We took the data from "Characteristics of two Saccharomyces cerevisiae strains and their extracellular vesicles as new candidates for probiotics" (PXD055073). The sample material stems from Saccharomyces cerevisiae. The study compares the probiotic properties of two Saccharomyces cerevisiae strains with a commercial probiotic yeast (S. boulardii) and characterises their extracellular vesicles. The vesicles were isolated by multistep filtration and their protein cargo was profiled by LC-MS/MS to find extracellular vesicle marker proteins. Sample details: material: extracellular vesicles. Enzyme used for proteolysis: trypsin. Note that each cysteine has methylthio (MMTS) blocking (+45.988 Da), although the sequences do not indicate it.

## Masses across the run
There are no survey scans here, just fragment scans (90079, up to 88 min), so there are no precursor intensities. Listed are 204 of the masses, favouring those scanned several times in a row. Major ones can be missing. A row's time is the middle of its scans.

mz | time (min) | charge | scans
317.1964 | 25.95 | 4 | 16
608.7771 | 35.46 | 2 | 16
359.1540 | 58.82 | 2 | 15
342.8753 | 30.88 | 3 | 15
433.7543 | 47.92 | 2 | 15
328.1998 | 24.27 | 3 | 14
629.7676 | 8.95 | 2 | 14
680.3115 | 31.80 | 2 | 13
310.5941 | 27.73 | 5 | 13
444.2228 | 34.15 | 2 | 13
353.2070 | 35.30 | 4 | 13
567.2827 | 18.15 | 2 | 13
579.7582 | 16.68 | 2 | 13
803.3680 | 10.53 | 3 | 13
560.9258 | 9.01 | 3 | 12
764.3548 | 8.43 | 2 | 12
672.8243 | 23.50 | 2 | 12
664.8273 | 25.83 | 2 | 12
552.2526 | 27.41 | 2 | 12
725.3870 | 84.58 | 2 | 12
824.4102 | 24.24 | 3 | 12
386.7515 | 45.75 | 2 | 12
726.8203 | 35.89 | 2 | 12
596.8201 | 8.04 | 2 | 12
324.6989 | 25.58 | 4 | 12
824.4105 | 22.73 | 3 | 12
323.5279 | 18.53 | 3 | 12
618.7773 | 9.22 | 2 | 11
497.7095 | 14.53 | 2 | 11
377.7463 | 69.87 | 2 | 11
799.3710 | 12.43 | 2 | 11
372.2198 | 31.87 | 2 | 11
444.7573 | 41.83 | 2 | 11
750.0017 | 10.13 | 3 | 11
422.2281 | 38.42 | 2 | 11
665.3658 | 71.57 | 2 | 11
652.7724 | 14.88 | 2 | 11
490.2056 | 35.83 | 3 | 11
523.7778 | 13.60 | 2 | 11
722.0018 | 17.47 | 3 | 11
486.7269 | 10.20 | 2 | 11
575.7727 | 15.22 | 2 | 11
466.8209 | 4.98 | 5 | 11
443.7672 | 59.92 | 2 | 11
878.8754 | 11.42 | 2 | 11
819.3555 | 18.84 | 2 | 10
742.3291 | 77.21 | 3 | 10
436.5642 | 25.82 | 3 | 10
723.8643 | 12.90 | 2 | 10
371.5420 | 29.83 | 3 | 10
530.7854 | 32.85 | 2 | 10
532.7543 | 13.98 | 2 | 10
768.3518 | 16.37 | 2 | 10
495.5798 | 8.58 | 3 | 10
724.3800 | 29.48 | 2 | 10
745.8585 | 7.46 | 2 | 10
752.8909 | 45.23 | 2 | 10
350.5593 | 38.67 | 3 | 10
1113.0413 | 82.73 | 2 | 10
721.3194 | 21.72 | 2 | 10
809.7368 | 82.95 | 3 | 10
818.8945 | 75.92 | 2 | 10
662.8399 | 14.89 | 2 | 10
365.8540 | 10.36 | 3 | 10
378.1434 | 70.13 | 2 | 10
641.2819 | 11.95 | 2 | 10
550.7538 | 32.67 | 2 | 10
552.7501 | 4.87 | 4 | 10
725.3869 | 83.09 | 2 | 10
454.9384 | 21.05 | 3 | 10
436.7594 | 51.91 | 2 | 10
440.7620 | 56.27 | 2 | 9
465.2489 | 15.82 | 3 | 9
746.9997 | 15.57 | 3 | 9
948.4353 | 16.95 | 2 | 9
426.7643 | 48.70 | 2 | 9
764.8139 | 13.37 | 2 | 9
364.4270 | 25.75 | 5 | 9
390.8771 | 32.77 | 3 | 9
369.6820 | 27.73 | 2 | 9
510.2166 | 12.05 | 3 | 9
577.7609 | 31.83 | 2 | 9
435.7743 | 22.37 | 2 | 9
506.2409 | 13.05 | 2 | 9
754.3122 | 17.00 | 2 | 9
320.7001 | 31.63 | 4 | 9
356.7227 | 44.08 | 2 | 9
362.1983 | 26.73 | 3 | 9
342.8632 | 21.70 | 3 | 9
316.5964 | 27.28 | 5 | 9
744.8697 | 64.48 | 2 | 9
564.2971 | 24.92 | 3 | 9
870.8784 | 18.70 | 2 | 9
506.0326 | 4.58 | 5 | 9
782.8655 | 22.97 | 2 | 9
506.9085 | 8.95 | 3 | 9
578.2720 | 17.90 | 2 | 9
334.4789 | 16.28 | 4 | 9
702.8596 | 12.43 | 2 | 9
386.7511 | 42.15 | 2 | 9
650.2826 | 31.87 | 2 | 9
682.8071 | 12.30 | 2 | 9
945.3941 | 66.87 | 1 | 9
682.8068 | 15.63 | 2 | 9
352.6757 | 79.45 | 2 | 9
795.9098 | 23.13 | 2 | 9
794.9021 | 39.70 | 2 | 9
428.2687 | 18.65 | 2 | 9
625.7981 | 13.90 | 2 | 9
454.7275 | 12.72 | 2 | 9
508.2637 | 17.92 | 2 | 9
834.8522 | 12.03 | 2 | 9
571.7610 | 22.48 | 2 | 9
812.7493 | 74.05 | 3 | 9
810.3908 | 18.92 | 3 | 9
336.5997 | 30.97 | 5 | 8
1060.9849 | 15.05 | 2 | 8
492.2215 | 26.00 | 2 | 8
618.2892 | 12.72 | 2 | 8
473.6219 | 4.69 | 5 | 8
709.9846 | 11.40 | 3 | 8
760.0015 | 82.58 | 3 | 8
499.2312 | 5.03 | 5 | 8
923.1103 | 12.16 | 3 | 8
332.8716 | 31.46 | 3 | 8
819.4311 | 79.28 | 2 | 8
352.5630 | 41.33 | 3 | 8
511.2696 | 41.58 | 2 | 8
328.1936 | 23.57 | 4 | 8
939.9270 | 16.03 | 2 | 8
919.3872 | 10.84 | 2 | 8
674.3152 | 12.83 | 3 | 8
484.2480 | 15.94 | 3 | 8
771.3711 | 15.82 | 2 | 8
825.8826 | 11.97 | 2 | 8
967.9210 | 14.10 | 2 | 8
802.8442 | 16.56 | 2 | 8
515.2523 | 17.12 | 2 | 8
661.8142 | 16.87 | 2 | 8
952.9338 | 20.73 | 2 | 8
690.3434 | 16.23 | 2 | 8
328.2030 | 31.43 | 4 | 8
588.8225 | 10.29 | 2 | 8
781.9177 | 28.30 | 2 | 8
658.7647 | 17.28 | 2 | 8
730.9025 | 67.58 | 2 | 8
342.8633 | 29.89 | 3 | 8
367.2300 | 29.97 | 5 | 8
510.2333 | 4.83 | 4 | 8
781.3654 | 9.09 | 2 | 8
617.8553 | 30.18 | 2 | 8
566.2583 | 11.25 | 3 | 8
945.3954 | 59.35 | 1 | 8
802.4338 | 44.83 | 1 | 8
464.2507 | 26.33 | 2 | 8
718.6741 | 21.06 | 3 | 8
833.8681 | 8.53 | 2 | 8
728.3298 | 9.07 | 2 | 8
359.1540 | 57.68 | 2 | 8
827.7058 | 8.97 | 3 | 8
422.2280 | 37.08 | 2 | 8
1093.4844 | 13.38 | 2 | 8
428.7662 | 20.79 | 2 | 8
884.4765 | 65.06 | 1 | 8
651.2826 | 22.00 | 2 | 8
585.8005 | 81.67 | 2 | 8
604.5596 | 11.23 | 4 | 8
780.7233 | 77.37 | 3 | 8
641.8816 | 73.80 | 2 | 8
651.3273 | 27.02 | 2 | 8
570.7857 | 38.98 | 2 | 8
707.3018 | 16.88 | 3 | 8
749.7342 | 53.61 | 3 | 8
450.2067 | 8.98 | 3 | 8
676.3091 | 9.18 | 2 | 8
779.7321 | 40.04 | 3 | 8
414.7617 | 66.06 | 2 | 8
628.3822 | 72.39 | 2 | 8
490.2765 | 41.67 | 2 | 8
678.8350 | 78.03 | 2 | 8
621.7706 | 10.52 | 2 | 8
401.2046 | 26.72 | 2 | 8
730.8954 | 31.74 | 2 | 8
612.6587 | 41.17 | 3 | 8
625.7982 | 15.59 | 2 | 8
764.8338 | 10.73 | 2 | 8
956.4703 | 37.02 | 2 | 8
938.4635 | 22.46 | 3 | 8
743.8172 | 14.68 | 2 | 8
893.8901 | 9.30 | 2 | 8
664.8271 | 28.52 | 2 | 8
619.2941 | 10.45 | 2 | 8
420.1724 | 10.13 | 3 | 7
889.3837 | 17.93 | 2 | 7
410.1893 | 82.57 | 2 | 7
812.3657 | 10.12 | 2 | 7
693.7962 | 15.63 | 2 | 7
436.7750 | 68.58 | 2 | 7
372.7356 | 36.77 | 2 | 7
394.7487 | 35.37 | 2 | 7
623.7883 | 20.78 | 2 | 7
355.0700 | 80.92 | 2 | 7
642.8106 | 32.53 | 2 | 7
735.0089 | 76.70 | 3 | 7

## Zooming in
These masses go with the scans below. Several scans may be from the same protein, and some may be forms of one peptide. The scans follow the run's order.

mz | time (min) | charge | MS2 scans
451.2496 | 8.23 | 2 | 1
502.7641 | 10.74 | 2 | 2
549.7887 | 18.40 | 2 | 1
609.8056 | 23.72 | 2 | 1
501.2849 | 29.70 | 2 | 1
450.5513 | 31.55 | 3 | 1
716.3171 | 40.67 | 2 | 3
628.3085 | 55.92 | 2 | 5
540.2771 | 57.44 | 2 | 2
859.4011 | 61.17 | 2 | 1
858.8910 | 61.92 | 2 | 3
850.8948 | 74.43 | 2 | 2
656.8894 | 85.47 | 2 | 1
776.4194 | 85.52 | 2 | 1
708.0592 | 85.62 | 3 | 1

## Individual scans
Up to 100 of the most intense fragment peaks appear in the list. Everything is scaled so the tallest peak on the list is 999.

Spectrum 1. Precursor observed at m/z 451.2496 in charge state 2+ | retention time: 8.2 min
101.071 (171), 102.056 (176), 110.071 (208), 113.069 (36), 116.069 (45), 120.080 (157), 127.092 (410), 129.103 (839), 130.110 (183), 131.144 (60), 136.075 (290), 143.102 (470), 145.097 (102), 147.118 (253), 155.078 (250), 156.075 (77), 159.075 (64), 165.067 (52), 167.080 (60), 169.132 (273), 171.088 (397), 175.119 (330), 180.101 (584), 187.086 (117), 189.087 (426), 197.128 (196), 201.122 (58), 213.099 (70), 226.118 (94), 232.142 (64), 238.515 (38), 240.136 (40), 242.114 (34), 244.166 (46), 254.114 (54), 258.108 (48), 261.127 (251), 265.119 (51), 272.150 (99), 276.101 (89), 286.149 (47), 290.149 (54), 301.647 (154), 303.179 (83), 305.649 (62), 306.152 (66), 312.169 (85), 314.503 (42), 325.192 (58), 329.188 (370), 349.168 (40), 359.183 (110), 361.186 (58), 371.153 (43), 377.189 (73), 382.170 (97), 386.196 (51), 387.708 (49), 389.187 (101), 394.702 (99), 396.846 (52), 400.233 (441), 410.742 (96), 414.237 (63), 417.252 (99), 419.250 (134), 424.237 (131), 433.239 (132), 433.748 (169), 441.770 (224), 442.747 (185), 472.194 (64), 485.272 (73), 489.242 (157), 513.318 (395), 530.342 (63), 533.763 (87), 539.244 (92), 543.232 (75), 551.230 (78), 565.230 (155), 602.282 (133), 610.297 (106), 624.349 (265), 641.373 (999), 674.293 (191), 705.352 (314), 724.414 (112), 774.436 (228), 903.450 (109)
Top hit: QM(ox)LIPQR (0.90)
Protein: Putative uncharacterized protein YOR309C (YOR309C, Q12444)
Peak assignments: [(175.119, "y1+"), (303.179, "y2+"), (400.233, "y3+"), (513.318, "y4+"), (276.101, "b2+"), (389.187, "b3+"), (286.149, "y2-NH3+"), (101.071, "a1+"), (361.186, "a3+"), (419.250, "parent-CH4SO++")]

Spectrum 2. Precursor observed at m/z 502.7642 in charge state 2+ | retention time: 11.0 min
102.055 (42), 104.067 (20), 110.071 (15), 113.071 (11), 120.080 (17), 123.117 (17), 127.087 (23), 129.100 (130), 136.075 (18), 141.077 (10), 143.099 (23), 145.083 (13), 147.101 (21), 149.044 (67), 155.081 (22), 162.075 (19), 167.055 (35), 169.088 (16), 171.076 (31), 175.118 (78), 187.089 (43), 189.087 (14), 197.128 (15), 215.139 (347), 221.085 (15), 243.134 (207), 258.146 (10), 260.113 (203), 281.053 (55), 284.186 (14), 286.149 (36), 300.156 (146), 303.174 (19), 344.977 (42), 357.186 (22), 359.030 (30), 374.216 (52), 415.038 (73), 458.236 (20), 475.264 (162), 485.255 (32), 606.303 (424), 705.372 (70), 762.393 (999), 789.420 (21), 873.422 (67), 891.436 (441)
Top hit: IEGVMTAQR (0.99)
Protein: ATP phosphoribosyltransferase (HIS1, P00498)
Peak assignments: [(175.118, "y1+"), (303.174, "y2+"), (374.216, "y3+"), (475.264, "y4+"), (606.303, "y5+"), (705.372, "y6+"), (762.393, "y7+"), (891.436, "y8+"), (243.134, "b2+"), (300.156, "b3+"), (286.149, "y2-NH3+"), (357.186, "y3-NH3+"), (458.236, "y4-NH3+"), (873.422, "y8-H2O+"), (215.139, "a2+"), (102.055, "immonium E")]

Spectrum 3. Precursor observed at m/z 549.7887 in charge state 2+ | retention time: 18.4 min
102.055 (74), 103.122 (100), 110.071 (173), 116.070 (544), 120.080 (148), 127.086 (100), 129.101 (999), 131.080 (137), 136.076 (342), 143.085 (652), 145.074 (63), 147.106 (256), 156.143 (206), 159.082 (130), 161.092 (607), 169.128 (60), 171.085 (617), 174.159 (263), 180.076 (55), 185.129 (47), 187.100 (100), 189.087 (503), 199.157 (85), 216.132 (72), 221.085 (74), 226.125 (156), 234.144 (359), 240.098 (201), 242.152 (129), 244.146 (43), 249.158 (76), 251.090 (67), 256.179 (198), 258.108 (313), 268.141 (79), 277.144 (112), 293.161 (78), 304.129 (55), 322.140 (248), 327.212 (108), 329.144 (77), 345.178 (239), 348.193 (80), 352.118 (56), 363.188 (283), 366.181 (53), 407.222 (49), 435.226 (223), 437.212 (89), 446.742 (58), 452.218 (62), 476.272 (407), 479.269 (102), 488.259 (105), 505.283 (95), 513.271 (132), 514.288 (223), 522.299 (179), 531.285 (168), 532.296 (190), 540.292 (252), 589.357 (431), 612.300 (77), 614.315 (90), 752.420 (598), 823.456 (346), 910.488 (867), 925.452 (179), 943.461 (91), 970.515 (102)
Top hit: STSAYLIESK (0.99)
Protein: ATP phosphoribosyltransferase (HIS1, P00498)
Peak assignments: [(234.144, "y2+"), (363.188, "y3+"), (476.272, "y4+"), (589.357, "y5+"), (752.420, "y6+"), (823.456, "y7+"), (910.488, "y8+"), (189.087, "b2+"), (129.101, "y1-H2O+"), (216.132, "y2-H2O+"), (345.178, "y3-H2O+"), (446.742, "y8-H2O++"), (258.108, "b3-H2O+"), (329.144, "b4-H2O+"), (161.092, "a2+"), (304.129, "int(SAY-H2O)"), (322.140, "int(SAY)"), (348.193, "int(AYL)"), (435.226, "int(SAYL)"), (102.055, "immonium E"), (136.076, "immonium Y")]

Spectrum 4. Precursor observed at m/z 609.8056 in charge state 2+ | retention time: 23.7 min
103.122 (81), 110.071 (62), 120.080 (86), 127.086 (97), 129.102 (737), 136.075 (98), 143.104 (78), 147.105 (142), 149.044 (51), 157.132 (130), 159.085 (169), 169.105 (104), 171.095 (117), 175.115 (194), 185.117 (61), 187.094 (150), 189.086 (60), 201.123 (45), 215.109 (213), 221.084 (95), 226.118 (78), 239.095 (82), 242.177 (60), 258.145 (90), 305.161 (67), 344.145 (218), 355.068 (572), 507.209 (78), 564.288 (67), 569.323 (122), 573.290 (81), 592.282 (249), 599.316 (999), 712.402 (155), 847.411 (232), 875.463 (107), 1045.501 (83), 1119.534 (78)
Top hit: VDEYIPTPER (0.85)
Protein: Elongation factor Tu, mitochondrial (TUF1, P02992)
Peak assignments: [(599.316, "y5+"), (712.402, "y6+"), (875.463, "y7+"), (1119.534, "y9+"), (344.145, "b3+"), (507.209, "b4+"), (136.075, "immonium Y")]

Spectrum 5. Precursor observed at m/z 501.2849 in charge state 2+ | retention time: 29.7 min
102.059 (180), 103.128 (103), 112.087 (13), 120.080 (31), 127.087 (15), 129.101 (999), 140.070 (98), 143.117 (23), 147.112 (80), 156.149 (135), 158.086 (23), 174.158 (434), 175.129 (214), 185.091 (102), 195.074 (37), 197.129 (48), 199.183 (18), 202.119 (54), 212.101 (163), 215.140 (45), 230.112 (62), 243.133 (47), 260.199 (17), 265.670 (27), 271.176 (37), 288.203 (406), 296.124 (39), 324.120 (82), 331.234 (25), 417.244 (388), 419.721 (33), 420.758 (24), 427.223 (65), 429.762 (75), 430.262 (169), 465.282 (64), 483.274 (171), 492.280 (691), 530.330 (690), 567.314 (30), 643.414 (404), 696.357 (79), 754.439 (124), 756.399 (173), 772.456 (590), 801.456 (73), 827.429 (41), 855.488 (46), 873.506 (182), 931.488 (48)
Top hit: QTEIIELR (0.99)
Peak assignments: [(288.203, "y2+"), (417.244, "y3+"), (530.330, "y4+"), (265.670, "y4++"), (643.414, "y5+"), (772.456, "y6+"), (873.506, "y7+"), (230.112, "b2+"), (271.176, "y2-NH3+"), (754.439, "y6-H2O+"), (855.488, "y7-H2O+"), (212.101, "b2-H2O+"), (567.314, "b5-H2O+"), (696.357, "b6-H2O+"), (202.119, "a2+"), (492.280, "parent-H2O++"), (215.140, "int(EI-CO)"), (243.133, "int(EI)"), (112.087, "immonium R-NH3")]

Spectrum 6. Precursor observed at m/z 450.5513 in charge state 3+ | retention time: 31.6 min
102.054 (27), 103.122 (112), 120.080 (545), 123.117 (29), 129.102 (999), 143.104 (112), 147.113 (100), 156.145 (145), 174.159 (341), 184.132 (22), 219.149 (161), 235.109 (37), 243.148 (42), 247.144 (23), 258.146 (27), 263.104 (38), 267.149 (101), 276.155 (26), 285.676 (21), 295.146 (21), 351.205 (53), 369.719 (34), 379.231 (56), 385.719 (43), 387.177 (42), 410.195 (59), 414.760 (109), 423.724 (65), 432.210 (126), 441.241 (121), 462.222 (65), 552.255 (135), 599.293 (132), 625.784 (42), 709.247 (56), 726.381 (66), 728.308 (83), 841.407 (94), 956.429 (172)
Top hit: VFFDIEHGEEK (0.99)
Protein: Peptidyl-prolyl cis-trans isomerase B (CPR2, P23285)
Peak assignments: [(147.113, "y1+"), (276.155, "y2+"), (462.222, "y4+"), (728.308, "y6+"), (841.407, "y7+"), (956.429, "y8+"), (552.255, "y9++"), (625.784, "y10++"), (247.144, "b2+"), (129.102, "y1-H2O+"), (258.146, "y2-H2O+"), (219.149, "a2+"), (102.054, "immonium E"), (120.080, "immonium F")]

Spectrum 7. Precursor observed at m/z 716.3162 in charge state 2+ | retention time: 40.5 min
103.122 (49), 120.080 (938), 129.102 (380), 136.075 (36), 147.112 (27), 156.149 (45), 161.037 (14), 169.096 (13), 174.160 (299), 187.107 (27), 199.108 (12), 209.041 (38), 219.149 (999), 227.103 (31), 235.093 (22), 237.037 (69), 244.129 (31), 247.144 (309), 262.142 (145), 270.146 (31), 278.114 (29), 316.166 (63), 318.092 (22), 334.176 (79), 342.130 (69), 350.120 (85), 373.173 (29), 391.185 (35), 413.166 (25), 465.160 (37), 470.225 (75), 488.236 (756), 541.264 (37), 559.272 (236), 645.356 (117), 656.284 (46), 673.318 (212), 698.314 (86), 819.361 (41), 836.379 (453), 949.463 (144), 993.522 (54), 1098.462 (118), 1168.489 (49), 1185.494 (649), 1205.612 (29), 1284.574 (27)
Top hit: FVSCIYNAPEDK (0.99)
Protein: ATP phosphoribosyltransferase (HIS1, P00498)
Peak assignments: [(147.112, "y1+"), (262.142, "y2+"), (391.185, "y3+"), (488.236, "y4+"), (559.272, "y5+"), (673.318, "y6+"), (836.379, "y7+"), (949.463, "y8+"), (1098.462, "y9+"), (1185.494, "y10+"), (247.144, "b2+"), (334.176, "b3+"), (129.102, "y1-H2O+"), (244.129, "y2-H2O+"), (373.173, "y3-H2O+"), (470.225, "y4-H2O+"), (541.264, "y5-H2O+"), (656.284, "y6-NH3+"), (819.361, "y7-NH3+"), (316.166, "b3-H2O+"), (465.160, "b4-H2O+"), (219.149, "a2+"), (169.096, "int(AP)"), (187.107, "int(VS)"), (199.108, "int(PE-CO)"), (209.041, "int(SC-CO)"), (227.103, "int(PE)"), (237.037, "int(SC)"), (278.114, "int(YN)"), (342.130, "int(PED)"), (350.120, "int(SCI)"), (413.166, "int(APED)"), (120.080, "immonium F"), (136.075, "immonium Y")]

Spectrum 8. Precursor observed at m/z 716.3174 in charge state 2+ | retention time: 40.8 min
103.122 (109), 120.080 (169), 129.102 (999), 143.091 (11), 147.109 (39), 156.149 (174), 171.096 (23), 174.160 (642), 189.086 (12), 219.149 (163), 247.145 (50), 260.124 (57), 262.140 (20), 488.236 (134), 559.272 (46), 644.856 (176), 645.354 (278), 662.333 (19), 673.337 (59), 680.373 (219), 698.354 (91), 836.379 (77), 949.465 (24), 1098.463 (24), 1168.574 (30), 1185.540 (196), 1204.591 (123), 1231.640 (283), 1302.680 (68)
The same precursor as scan 7 and at about the same time. The peaks in common include scan 7's b2+, y2+, y4+, y5+, y7+, y8+ and y9+.
Top hit: FVSCIYNAPEDK (0.99)
Protein: ATP phosphoribosyltransferase (HIS1, P00498)
Peak assignments: [(262.140, "y2+"), (488.236, "y4+"), (559.272, "y5+"), (836.379, "y7+"), (949.465, "y8+"), (1098.463, "y9+"), (247.145, "b2+"), (129.102, "y1-H2O+"), (219.149, "a2+"), (120.080, "immonium F")]

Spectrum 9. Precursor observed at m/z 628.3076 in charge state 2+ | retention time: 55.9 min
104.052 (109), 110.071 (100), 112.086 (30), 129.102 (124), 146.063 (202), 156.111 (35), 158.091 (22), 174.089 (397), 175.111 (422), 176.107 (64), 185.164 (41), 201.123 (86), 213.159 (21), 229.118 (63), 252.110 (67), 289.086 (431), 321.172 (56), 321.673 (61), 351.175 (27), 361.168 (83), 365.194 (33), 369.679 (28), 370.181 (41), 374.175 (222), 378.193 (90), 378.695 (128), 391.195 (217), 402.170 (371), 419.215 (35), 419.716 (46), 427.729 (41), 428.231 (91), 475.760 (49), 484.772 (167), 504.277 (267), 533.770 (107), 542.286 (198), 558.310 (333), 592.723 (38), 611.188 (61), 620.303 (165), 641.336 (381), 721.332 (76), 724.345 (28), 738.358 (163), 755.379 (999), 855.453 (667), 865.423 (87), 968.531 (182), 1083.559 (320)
Top hit: (ac)-MDLVNHLTDR (0.99)
Protein: ATP phosphoribosyltransferase (HIS1, P00498)
Peak assignments: [(391.195, "y3+"), (504.277, "y4+"), (641.336, "y5+"), (321.172, "y5++"), (755.379, "y6+"), (378.193, "y6++"), (427.729, "y7++"), (289.086, "b2+"), (402.170, "b3+"), (865.423, "b7+"), (158.091, "y1-NH3+"), (738.358, "y6-NH3+"), (369.679, "y6-NH3++"), (419.215, "y7-NH3++"), (475.760, "y8-NH3++"), (146.063, "a1+"), (374.175, "a3+"), (185.164, "int(LV-CO)"), (201.123, "int(DL-CO)"), (213.159, "int(LV)"), (229.118, "int(DL)"), (252.110, "int(NH)"), (351.175, "int(VNH)"), (365.194, "int(NHL)"), (104.052, "immonium M"), (110.071, "immonium H"), (112.086, "immonium R-NH3")]

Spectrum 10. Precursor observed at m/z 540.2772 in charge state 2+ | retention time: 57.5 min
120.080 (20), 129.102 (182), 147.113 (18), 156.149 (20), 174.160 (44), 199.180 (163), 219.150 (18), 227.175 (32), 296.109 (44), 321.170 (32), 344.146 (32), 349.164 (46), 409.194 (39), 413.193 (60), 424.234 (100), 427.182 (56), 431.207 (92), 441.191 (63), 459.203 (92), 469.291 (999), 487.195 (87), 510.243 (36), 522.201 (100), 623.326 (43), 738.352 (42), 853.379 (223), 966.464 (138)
Top hit: ILDDLTLCK (0.99)
Peak assignments: [(147.113, "y1+"), (296.109, "y2+"), (409.194, "y3+"), (510.243, "y4+"), (623.326, "y5+"), (738.352, "y6+"), (853.379, "y7+"), (966.464, "y8+"), (227.175, "b2+"), (129.102, "y1-H2O+"), (199.180, "a2+"), (344.146, "int(LDD)")]

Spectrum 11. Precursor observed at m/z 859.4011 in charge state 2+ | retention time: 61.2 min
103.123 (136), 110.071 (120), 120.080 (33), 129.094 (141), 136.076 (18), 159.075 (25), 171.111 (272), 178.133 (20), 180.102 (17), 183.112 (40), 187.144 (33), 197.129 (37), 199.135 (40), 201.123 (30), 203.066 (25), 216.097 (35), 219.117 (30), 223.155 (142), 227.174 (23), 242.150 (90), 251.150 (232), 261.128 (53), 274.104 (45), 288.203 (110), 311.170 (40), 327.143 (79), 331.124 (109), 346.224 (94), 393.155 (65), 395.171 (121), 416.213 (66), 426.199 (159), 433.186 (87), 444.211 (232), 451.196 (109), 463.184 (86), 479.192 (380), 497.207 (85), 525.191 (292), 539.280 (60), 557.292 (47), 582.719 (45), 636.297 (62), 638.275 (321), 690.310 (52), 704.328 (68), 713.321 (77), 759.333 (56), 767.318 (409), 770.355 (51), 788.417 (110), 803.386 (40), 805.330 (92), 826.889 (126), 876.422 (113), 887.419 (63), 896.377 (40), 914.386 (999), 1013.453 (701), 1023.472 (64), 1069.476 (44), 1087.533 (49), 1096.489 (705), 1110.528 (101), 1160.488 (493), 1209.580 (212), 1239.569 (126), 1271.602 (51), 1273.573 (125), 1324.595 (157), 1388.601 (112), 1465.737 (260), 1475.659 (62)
Top hit: LGASDIM(ox)VFEISNCR isolated at M+1 (0.90)
Protein: ATP phosphoribosyltransferase (HIS1, P00498)
Peak assignments: [(525.191, "y4+"), (638.275, "y5+"), (767.318, "y6+"), (914.386, "y7+"), (1013.453, "y8+"), (1160.488, "y9+"), (1273.573, "y10+"), (1388.601, "y11+"), (171.111, "b2+"), (242.150, "b3+"), (444.211, "b5+"), (557.292, "b6+"), (704.328, "b7+"), (896.377, "y7-H2O+"), (1096.489, "y9-CH4SO+"), (1209.580, "y10-CH4SO+"), (1324.595, "y11-CH4SO+"), (311.170, "b4-H2O+"), (426.199, "b5-H2O+"), (539.280, "b6-H2O+"), (416.213, "a5+"), (826.889, "parent-CH4SO++"), (159.075, "int(AS)"), (183.112, "int(IS-H2O)"), (201.123, "int(IS)"), (203.066, "int(SD)"), (216.097, "int(GAS)"), (261.128, "int(IM(ox))"), (274.104, "int(ASD)"), (331.124, "int(GASD)"), (463.184, "int(SDIM(ox))"), (120.080, "immonium F")]

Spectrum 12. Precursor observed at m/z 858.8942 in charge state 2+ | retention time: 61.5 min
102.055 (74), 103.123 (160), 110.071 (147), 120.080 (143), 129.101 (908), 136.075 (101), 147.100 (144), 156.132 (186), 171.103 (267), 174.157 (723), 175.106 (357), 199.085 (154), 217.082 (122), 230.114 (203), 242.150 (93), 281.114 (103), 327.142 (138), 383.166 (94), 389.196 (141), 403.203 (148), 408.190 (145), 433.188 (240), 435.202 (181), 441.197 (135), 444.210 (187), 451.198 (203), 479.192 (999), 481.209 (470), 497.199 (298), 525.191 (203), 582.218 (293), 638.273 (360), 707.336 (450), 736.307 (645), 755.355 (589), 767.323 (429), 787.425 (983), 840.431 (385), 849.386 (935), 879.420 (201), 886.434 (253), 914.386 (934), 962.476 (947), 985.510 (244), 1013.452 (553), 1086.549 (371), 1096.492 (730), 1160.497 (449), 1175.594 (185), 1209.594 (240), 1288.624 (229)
Top hit: LGASDIM(ox)VFEISNCR (0.99)
Protein: ATP phosphoribosyltransferase (HIS1, P00498)
Peak assignments: [(525.191, "y4+"), (638.273, "y5+"), (767.323, "y6+"), (914.386, "y7+"), (1013.452, "y8+"), (1160.497, "y9+"), (242.150, "b3+"), (444.210, "b5+"), (1096.492, "y9-CH4SO+"), (102.055, "immonium E"), (120.080, "immonium F")]

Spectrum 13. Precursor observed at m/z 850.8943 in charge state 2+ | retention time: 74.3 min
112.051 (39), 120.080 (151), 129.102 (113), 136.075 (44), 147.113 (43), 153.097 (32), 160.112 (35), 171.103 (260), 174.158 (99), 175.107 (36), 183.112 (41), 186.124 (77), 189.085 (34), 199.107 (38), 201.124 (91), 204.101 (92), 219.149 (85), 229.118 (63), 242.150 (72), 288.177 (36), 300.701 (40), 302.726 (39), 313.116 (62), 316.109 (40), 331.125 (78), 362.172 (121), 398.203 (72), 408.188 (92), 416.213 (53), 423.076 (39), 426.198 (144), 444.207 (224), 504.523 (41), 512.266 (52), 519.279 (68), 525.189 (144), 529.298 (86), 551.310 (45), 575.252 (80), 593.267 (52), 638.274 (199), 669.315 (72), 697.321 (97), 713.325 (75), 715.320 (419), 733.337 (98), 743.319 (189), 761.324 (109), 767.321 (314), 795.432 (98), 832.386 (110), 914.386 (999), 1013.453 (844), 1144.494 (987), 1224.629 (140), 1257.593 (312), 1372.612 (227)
Against scan 12, the neutral mass is about 16.00 Da lighter. The peaks in common include scan 12's b3+, b5+, y4+, y5+, y6+, y7+ and y8+. Shifted by that mass: that scan's y9+ to 1144.494.
Top hit: LGASDIMVFEISNCR (0.99)
Protein: ATP phosphoribosyltransferase (HIS1, P00498)
Peak assignments: [(525.189, "y4+"), (638.274, "y5+"), (767.321, "y6+"), (914.386, "y7+"), (1013.453, "y8+"), (1144.494, "y9+"), (1372.612, "y11+"), (242.150, "b3+"), (444.207, "b5+"), (426.198, "b5-H2O+"), (416.213, "a5+"), (183.112, "int(IS-H2O)"), (201.124, "int(IS)"), (229.118, "int(DI)"), (331.125, "int(GASD)"), (120.080, "immonium F")]

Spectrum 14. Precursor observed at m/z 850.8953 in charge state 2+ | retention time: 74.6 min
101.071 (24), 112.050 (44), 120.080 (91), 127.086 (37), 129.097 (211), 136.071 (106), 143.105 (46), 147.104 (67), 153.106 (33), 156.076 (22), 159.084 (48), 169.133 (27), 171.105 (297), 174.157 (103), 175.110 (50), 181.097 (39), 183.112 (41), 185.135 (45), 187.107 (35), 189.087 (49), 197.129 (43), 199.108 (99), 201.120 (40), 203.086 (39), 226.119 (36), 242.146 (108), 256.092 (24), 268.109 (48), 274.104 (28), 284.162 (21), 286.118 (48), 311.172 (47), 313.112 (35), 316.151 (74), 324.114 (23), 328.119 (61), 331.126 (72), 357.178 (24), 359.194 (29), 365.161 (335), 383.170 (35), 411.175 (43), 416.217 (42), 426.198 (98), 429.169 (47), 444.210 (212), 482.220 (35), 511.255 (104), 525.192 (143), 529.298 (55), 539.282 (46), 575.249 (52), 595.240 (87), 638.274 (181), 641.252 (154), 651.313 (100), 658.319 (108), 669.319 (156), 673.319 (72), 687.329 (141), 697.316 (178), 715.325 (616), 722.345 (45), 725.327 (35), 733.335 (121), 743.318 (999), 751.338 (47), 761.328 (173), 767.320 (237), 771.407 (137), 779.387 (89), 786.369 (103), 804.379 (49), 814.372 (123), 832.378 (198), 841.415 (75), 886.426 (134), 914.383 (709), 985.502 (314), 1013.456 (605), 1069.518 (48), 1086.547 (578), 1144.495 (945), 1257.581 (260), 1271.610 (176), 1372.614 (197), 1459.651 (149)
The same precursor as scan 13 and at about the same time. Shared peaks include scan 13's b5+, y4+, y5+, y6+, y7+, y8+, y9+ and y11+.
Top hit: LGASDIMVFEISNCR (0.99)
Protein: ATP phosphoribosyltransferase (HIS1, P00498)
Peak assignments: [(324.114, "y2+"), (525.192, "y4+"), (638.274, "y5+"), (767.320, "y6+"), (914.383, "y7+"), (1013.456, "y8+"), (1144.495, "y9+"), (1257.581, "y10+"), (1372.614, "y11+"), (1459.651, "y12+"), (242.146, "b3+"), (444.210, "b5+"), (311.172, "b4-H2O+"), (426.198, "b5-H2O+"), (539.282, "b6-H2O+"), (416.217, "a5+"), (256.092, "int(ASD-H2O)"), (274.104, "int(ASD)"), (316.151, "int(SDI)"), (331.126, "int(GASD)"), (120.080, "immonium F")]

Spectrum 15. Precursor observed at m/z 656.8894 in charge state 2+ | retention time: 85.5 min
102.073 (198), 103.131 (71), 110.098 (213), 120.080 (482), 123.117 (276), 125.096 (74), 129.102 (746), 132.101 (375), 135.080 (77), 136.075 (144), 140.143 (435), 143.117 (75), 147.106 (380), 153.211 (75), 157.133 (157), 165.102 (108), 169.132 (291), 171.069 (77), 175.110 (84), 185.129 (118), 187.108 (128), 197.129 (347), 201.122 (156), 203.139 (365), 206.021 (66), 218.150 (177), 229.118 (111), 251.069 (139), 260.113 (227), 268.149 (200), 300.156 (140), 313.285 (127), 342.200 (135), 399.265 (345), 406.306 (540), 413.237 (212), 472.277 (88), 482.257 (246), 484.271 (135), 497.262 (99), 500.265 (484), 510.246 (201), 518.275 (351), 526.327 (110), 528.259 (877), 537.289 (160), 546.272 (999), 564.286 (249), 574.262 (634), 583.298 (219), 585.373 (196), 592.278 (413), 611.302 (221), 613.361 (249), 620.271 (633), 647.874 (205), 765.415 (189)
Top hit: LDIALSTSLPVAL (0.99)
Protein: ATP phosphoribosyltransferase (HIS1, P00498)
Peak assignments: [(132.101, "y1+"), (203.139, "y2+"), (399.265, "y4+"), (229.118, "b2+"), (342.200, "b3+"), (413.237, "b4+"), (526.327, "b5+"), (613.361, "b6+"), (185.129, "y2-H2O+"), (201.122, "a2+"), (647.874, "parent-H2O++")]

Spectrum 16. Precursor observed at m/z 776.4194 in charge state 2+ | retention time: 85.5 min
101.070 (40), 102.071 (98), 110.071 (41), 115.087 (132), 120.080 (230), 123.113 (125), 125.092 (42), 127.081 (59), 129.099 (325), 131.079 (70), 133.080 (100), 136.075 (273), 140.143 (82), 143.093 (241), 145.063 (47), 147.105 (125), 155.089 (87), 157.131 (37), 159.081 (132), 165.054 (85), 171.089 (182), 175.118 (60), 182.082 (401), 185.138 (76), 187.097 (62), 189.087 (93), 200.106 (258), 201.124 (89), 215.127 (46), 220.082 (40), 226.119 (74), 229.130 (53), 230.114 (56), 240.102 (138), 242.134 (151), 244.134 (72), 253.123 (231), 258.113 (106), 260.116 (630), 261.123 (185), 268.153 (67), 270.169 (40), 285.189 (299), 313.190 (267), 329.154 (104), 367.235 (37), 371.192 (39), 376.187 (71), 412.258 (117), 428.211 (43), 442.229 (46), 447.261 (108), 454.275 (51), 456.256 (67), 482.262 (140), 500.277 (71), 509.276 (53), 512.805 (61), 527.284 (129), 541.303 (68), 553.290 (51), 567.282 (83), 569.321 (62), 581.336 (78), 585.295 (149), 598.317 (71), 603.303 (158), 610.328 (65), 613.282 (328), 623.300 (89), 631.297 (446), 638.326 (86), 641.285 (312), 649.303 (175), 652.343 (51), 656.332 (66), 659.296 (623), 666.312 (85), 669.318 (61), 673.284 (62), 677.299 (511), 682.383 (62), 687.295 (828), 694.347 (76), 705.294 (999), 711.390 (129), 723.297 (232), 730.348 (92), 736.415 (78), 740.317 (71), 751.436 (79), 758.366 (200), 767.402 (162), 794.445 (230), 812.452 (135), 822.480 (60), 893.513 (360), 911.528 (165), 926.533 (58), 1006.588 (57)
Top hit: AAGLVDIATVLSTSAY (0.99)
Protein: ATP phosphoribosyltransferase (HIS1, P00498)
Peak assignments: [(182.082, "y1+"), (253.123, "y2+"), (200.106, "b3+"), (313.190, "b4+"), (412.258, "b5+"), (527.284, "b6+"), (812.452, "b9+"), (911.528, "b10+"), (623.300, "y6-H2O+"), (509.276, "b6-H2O+"), (794.445, "b9-H2O+"), (893.513, "b10-H2O+"), (1006.588, "b11-H2O+"), (115.087, "a2+"), (767.402, "parent-H2O++"), (136.075, "immonium Y")]

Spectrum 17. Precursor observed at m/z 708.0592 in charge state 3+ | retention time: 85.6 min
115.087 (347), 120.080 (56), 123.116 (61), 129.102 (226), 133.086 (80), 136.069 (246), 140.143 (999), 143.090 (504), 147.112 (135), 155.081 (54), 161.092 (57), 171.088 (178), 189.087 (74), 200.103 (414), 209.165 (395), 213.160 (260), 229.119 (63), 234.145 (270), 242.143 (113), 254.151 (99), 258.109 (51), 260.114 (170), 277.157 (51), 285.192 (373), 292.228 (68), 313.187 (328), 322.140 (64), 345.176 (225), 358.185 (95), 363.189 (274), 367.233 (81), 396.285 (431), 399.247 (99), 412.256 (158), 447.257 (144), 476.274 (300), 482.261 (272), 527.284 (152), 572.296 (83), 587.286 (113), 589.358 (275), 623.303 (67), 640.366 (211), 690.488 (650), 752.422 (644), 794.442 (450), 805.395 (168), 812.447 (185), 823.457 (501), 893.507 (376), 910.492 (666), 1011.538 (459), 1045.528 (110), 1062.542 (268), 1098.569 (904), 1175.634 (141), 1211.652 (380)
Against scan 16, this peptide measures about 570.33 Da heavier. The peaks in common include scan 16's b3+, b4+, b5+, b6+ and b9+. Moved by the same mass: that scan's y1+ to 752.422 (y6+ here), y2+ to 823.457 (y7+ here).
Top hit: AAGLVDIATVLSTSAYLIESK (0.99)
Protein: ATP phosphoribosyltransferase (HIS1, P00498)
Peak assignments: [(147.112, "y1+"), (234.145, "y2+"), (363.189, "y3+"), (476.274, "y4+"), (589.358, "y5+"), (752.422, "y6+"), (823.457, "y7+"), (910.492, "y8+"), (1011.538, "y9+"), (1098.569, "y10+"), (1211.652, "y11+"), (200.103, "b3+"), (313.187, "b4+"), (412.256, "b5+"), (527.284, "b6+"), (640.366, "b7+"), (812.447, "b9+"), (129.102, "y1-H2O+"), (345.176, "y3-H2O+"), (794.442, "b9-H2O+"), (893.507, "b10-H2O+"), (115.087, "a2+"), (285.192, "a4+"), (161.092, "int(ST-CO)"), (189.087, "int(ST)"), (213.160, "int(LV)"), (229.119, "int(DI)"), (277.157, "int(YL)"), (322.140, "int(SAY)")]

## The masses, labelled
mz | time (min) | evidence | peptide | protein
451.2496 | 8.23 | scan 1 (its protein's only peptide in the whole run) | QM(ox)LIPQR | YOR309C (rests on one peptide)
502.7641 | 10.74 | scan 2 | IEGVMTAQR | HIS1
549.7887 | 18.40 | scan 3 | STSAYLIESK | HIS1
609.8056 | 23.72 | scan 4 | VDEYIPTPER | TUF1
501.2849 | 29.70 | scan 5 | QTEIIELR | -
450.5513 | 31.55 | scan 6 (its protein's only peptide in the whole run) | VFFDIEHGEEK | CPR2 (rests on one peptide)
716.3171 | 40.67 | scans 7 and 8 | FVSCIYNAPEDK | HIS1
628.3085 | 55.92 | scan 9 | (ac)-MDLVNHLTDR | HIS1
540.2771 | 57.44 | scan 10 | ILDDLTLCK | -
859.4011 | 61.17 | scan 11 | LGASDIM(ox)VFEISNCR isolated at M+1 | HIS1
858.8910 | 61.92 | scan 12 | LGASDIM(ox)VFEISNCR | HIS1
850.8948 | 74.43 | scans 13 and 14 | LGASDIMVFEISNCR | HIS1
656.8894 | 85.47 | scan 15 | LDIALSTSLPVAL | HIS1
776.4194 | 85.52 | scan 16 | AAGLVDIATVLSTSAY | HIS1
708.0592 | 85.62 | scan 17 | AAGLVDIATVLSTSAYLIESK | HIS1

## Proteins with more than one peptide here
- Scans 2, 3, 7, 8, 9, 11, 12, 13, 14, 15, 16 and 17: 8 peptides of ATP phosphoribosyltransferase (HIS1, P00498). These scans cover residues 1-10, 42-54, 180-200, 216-236 and 282-296 of its 297 residues.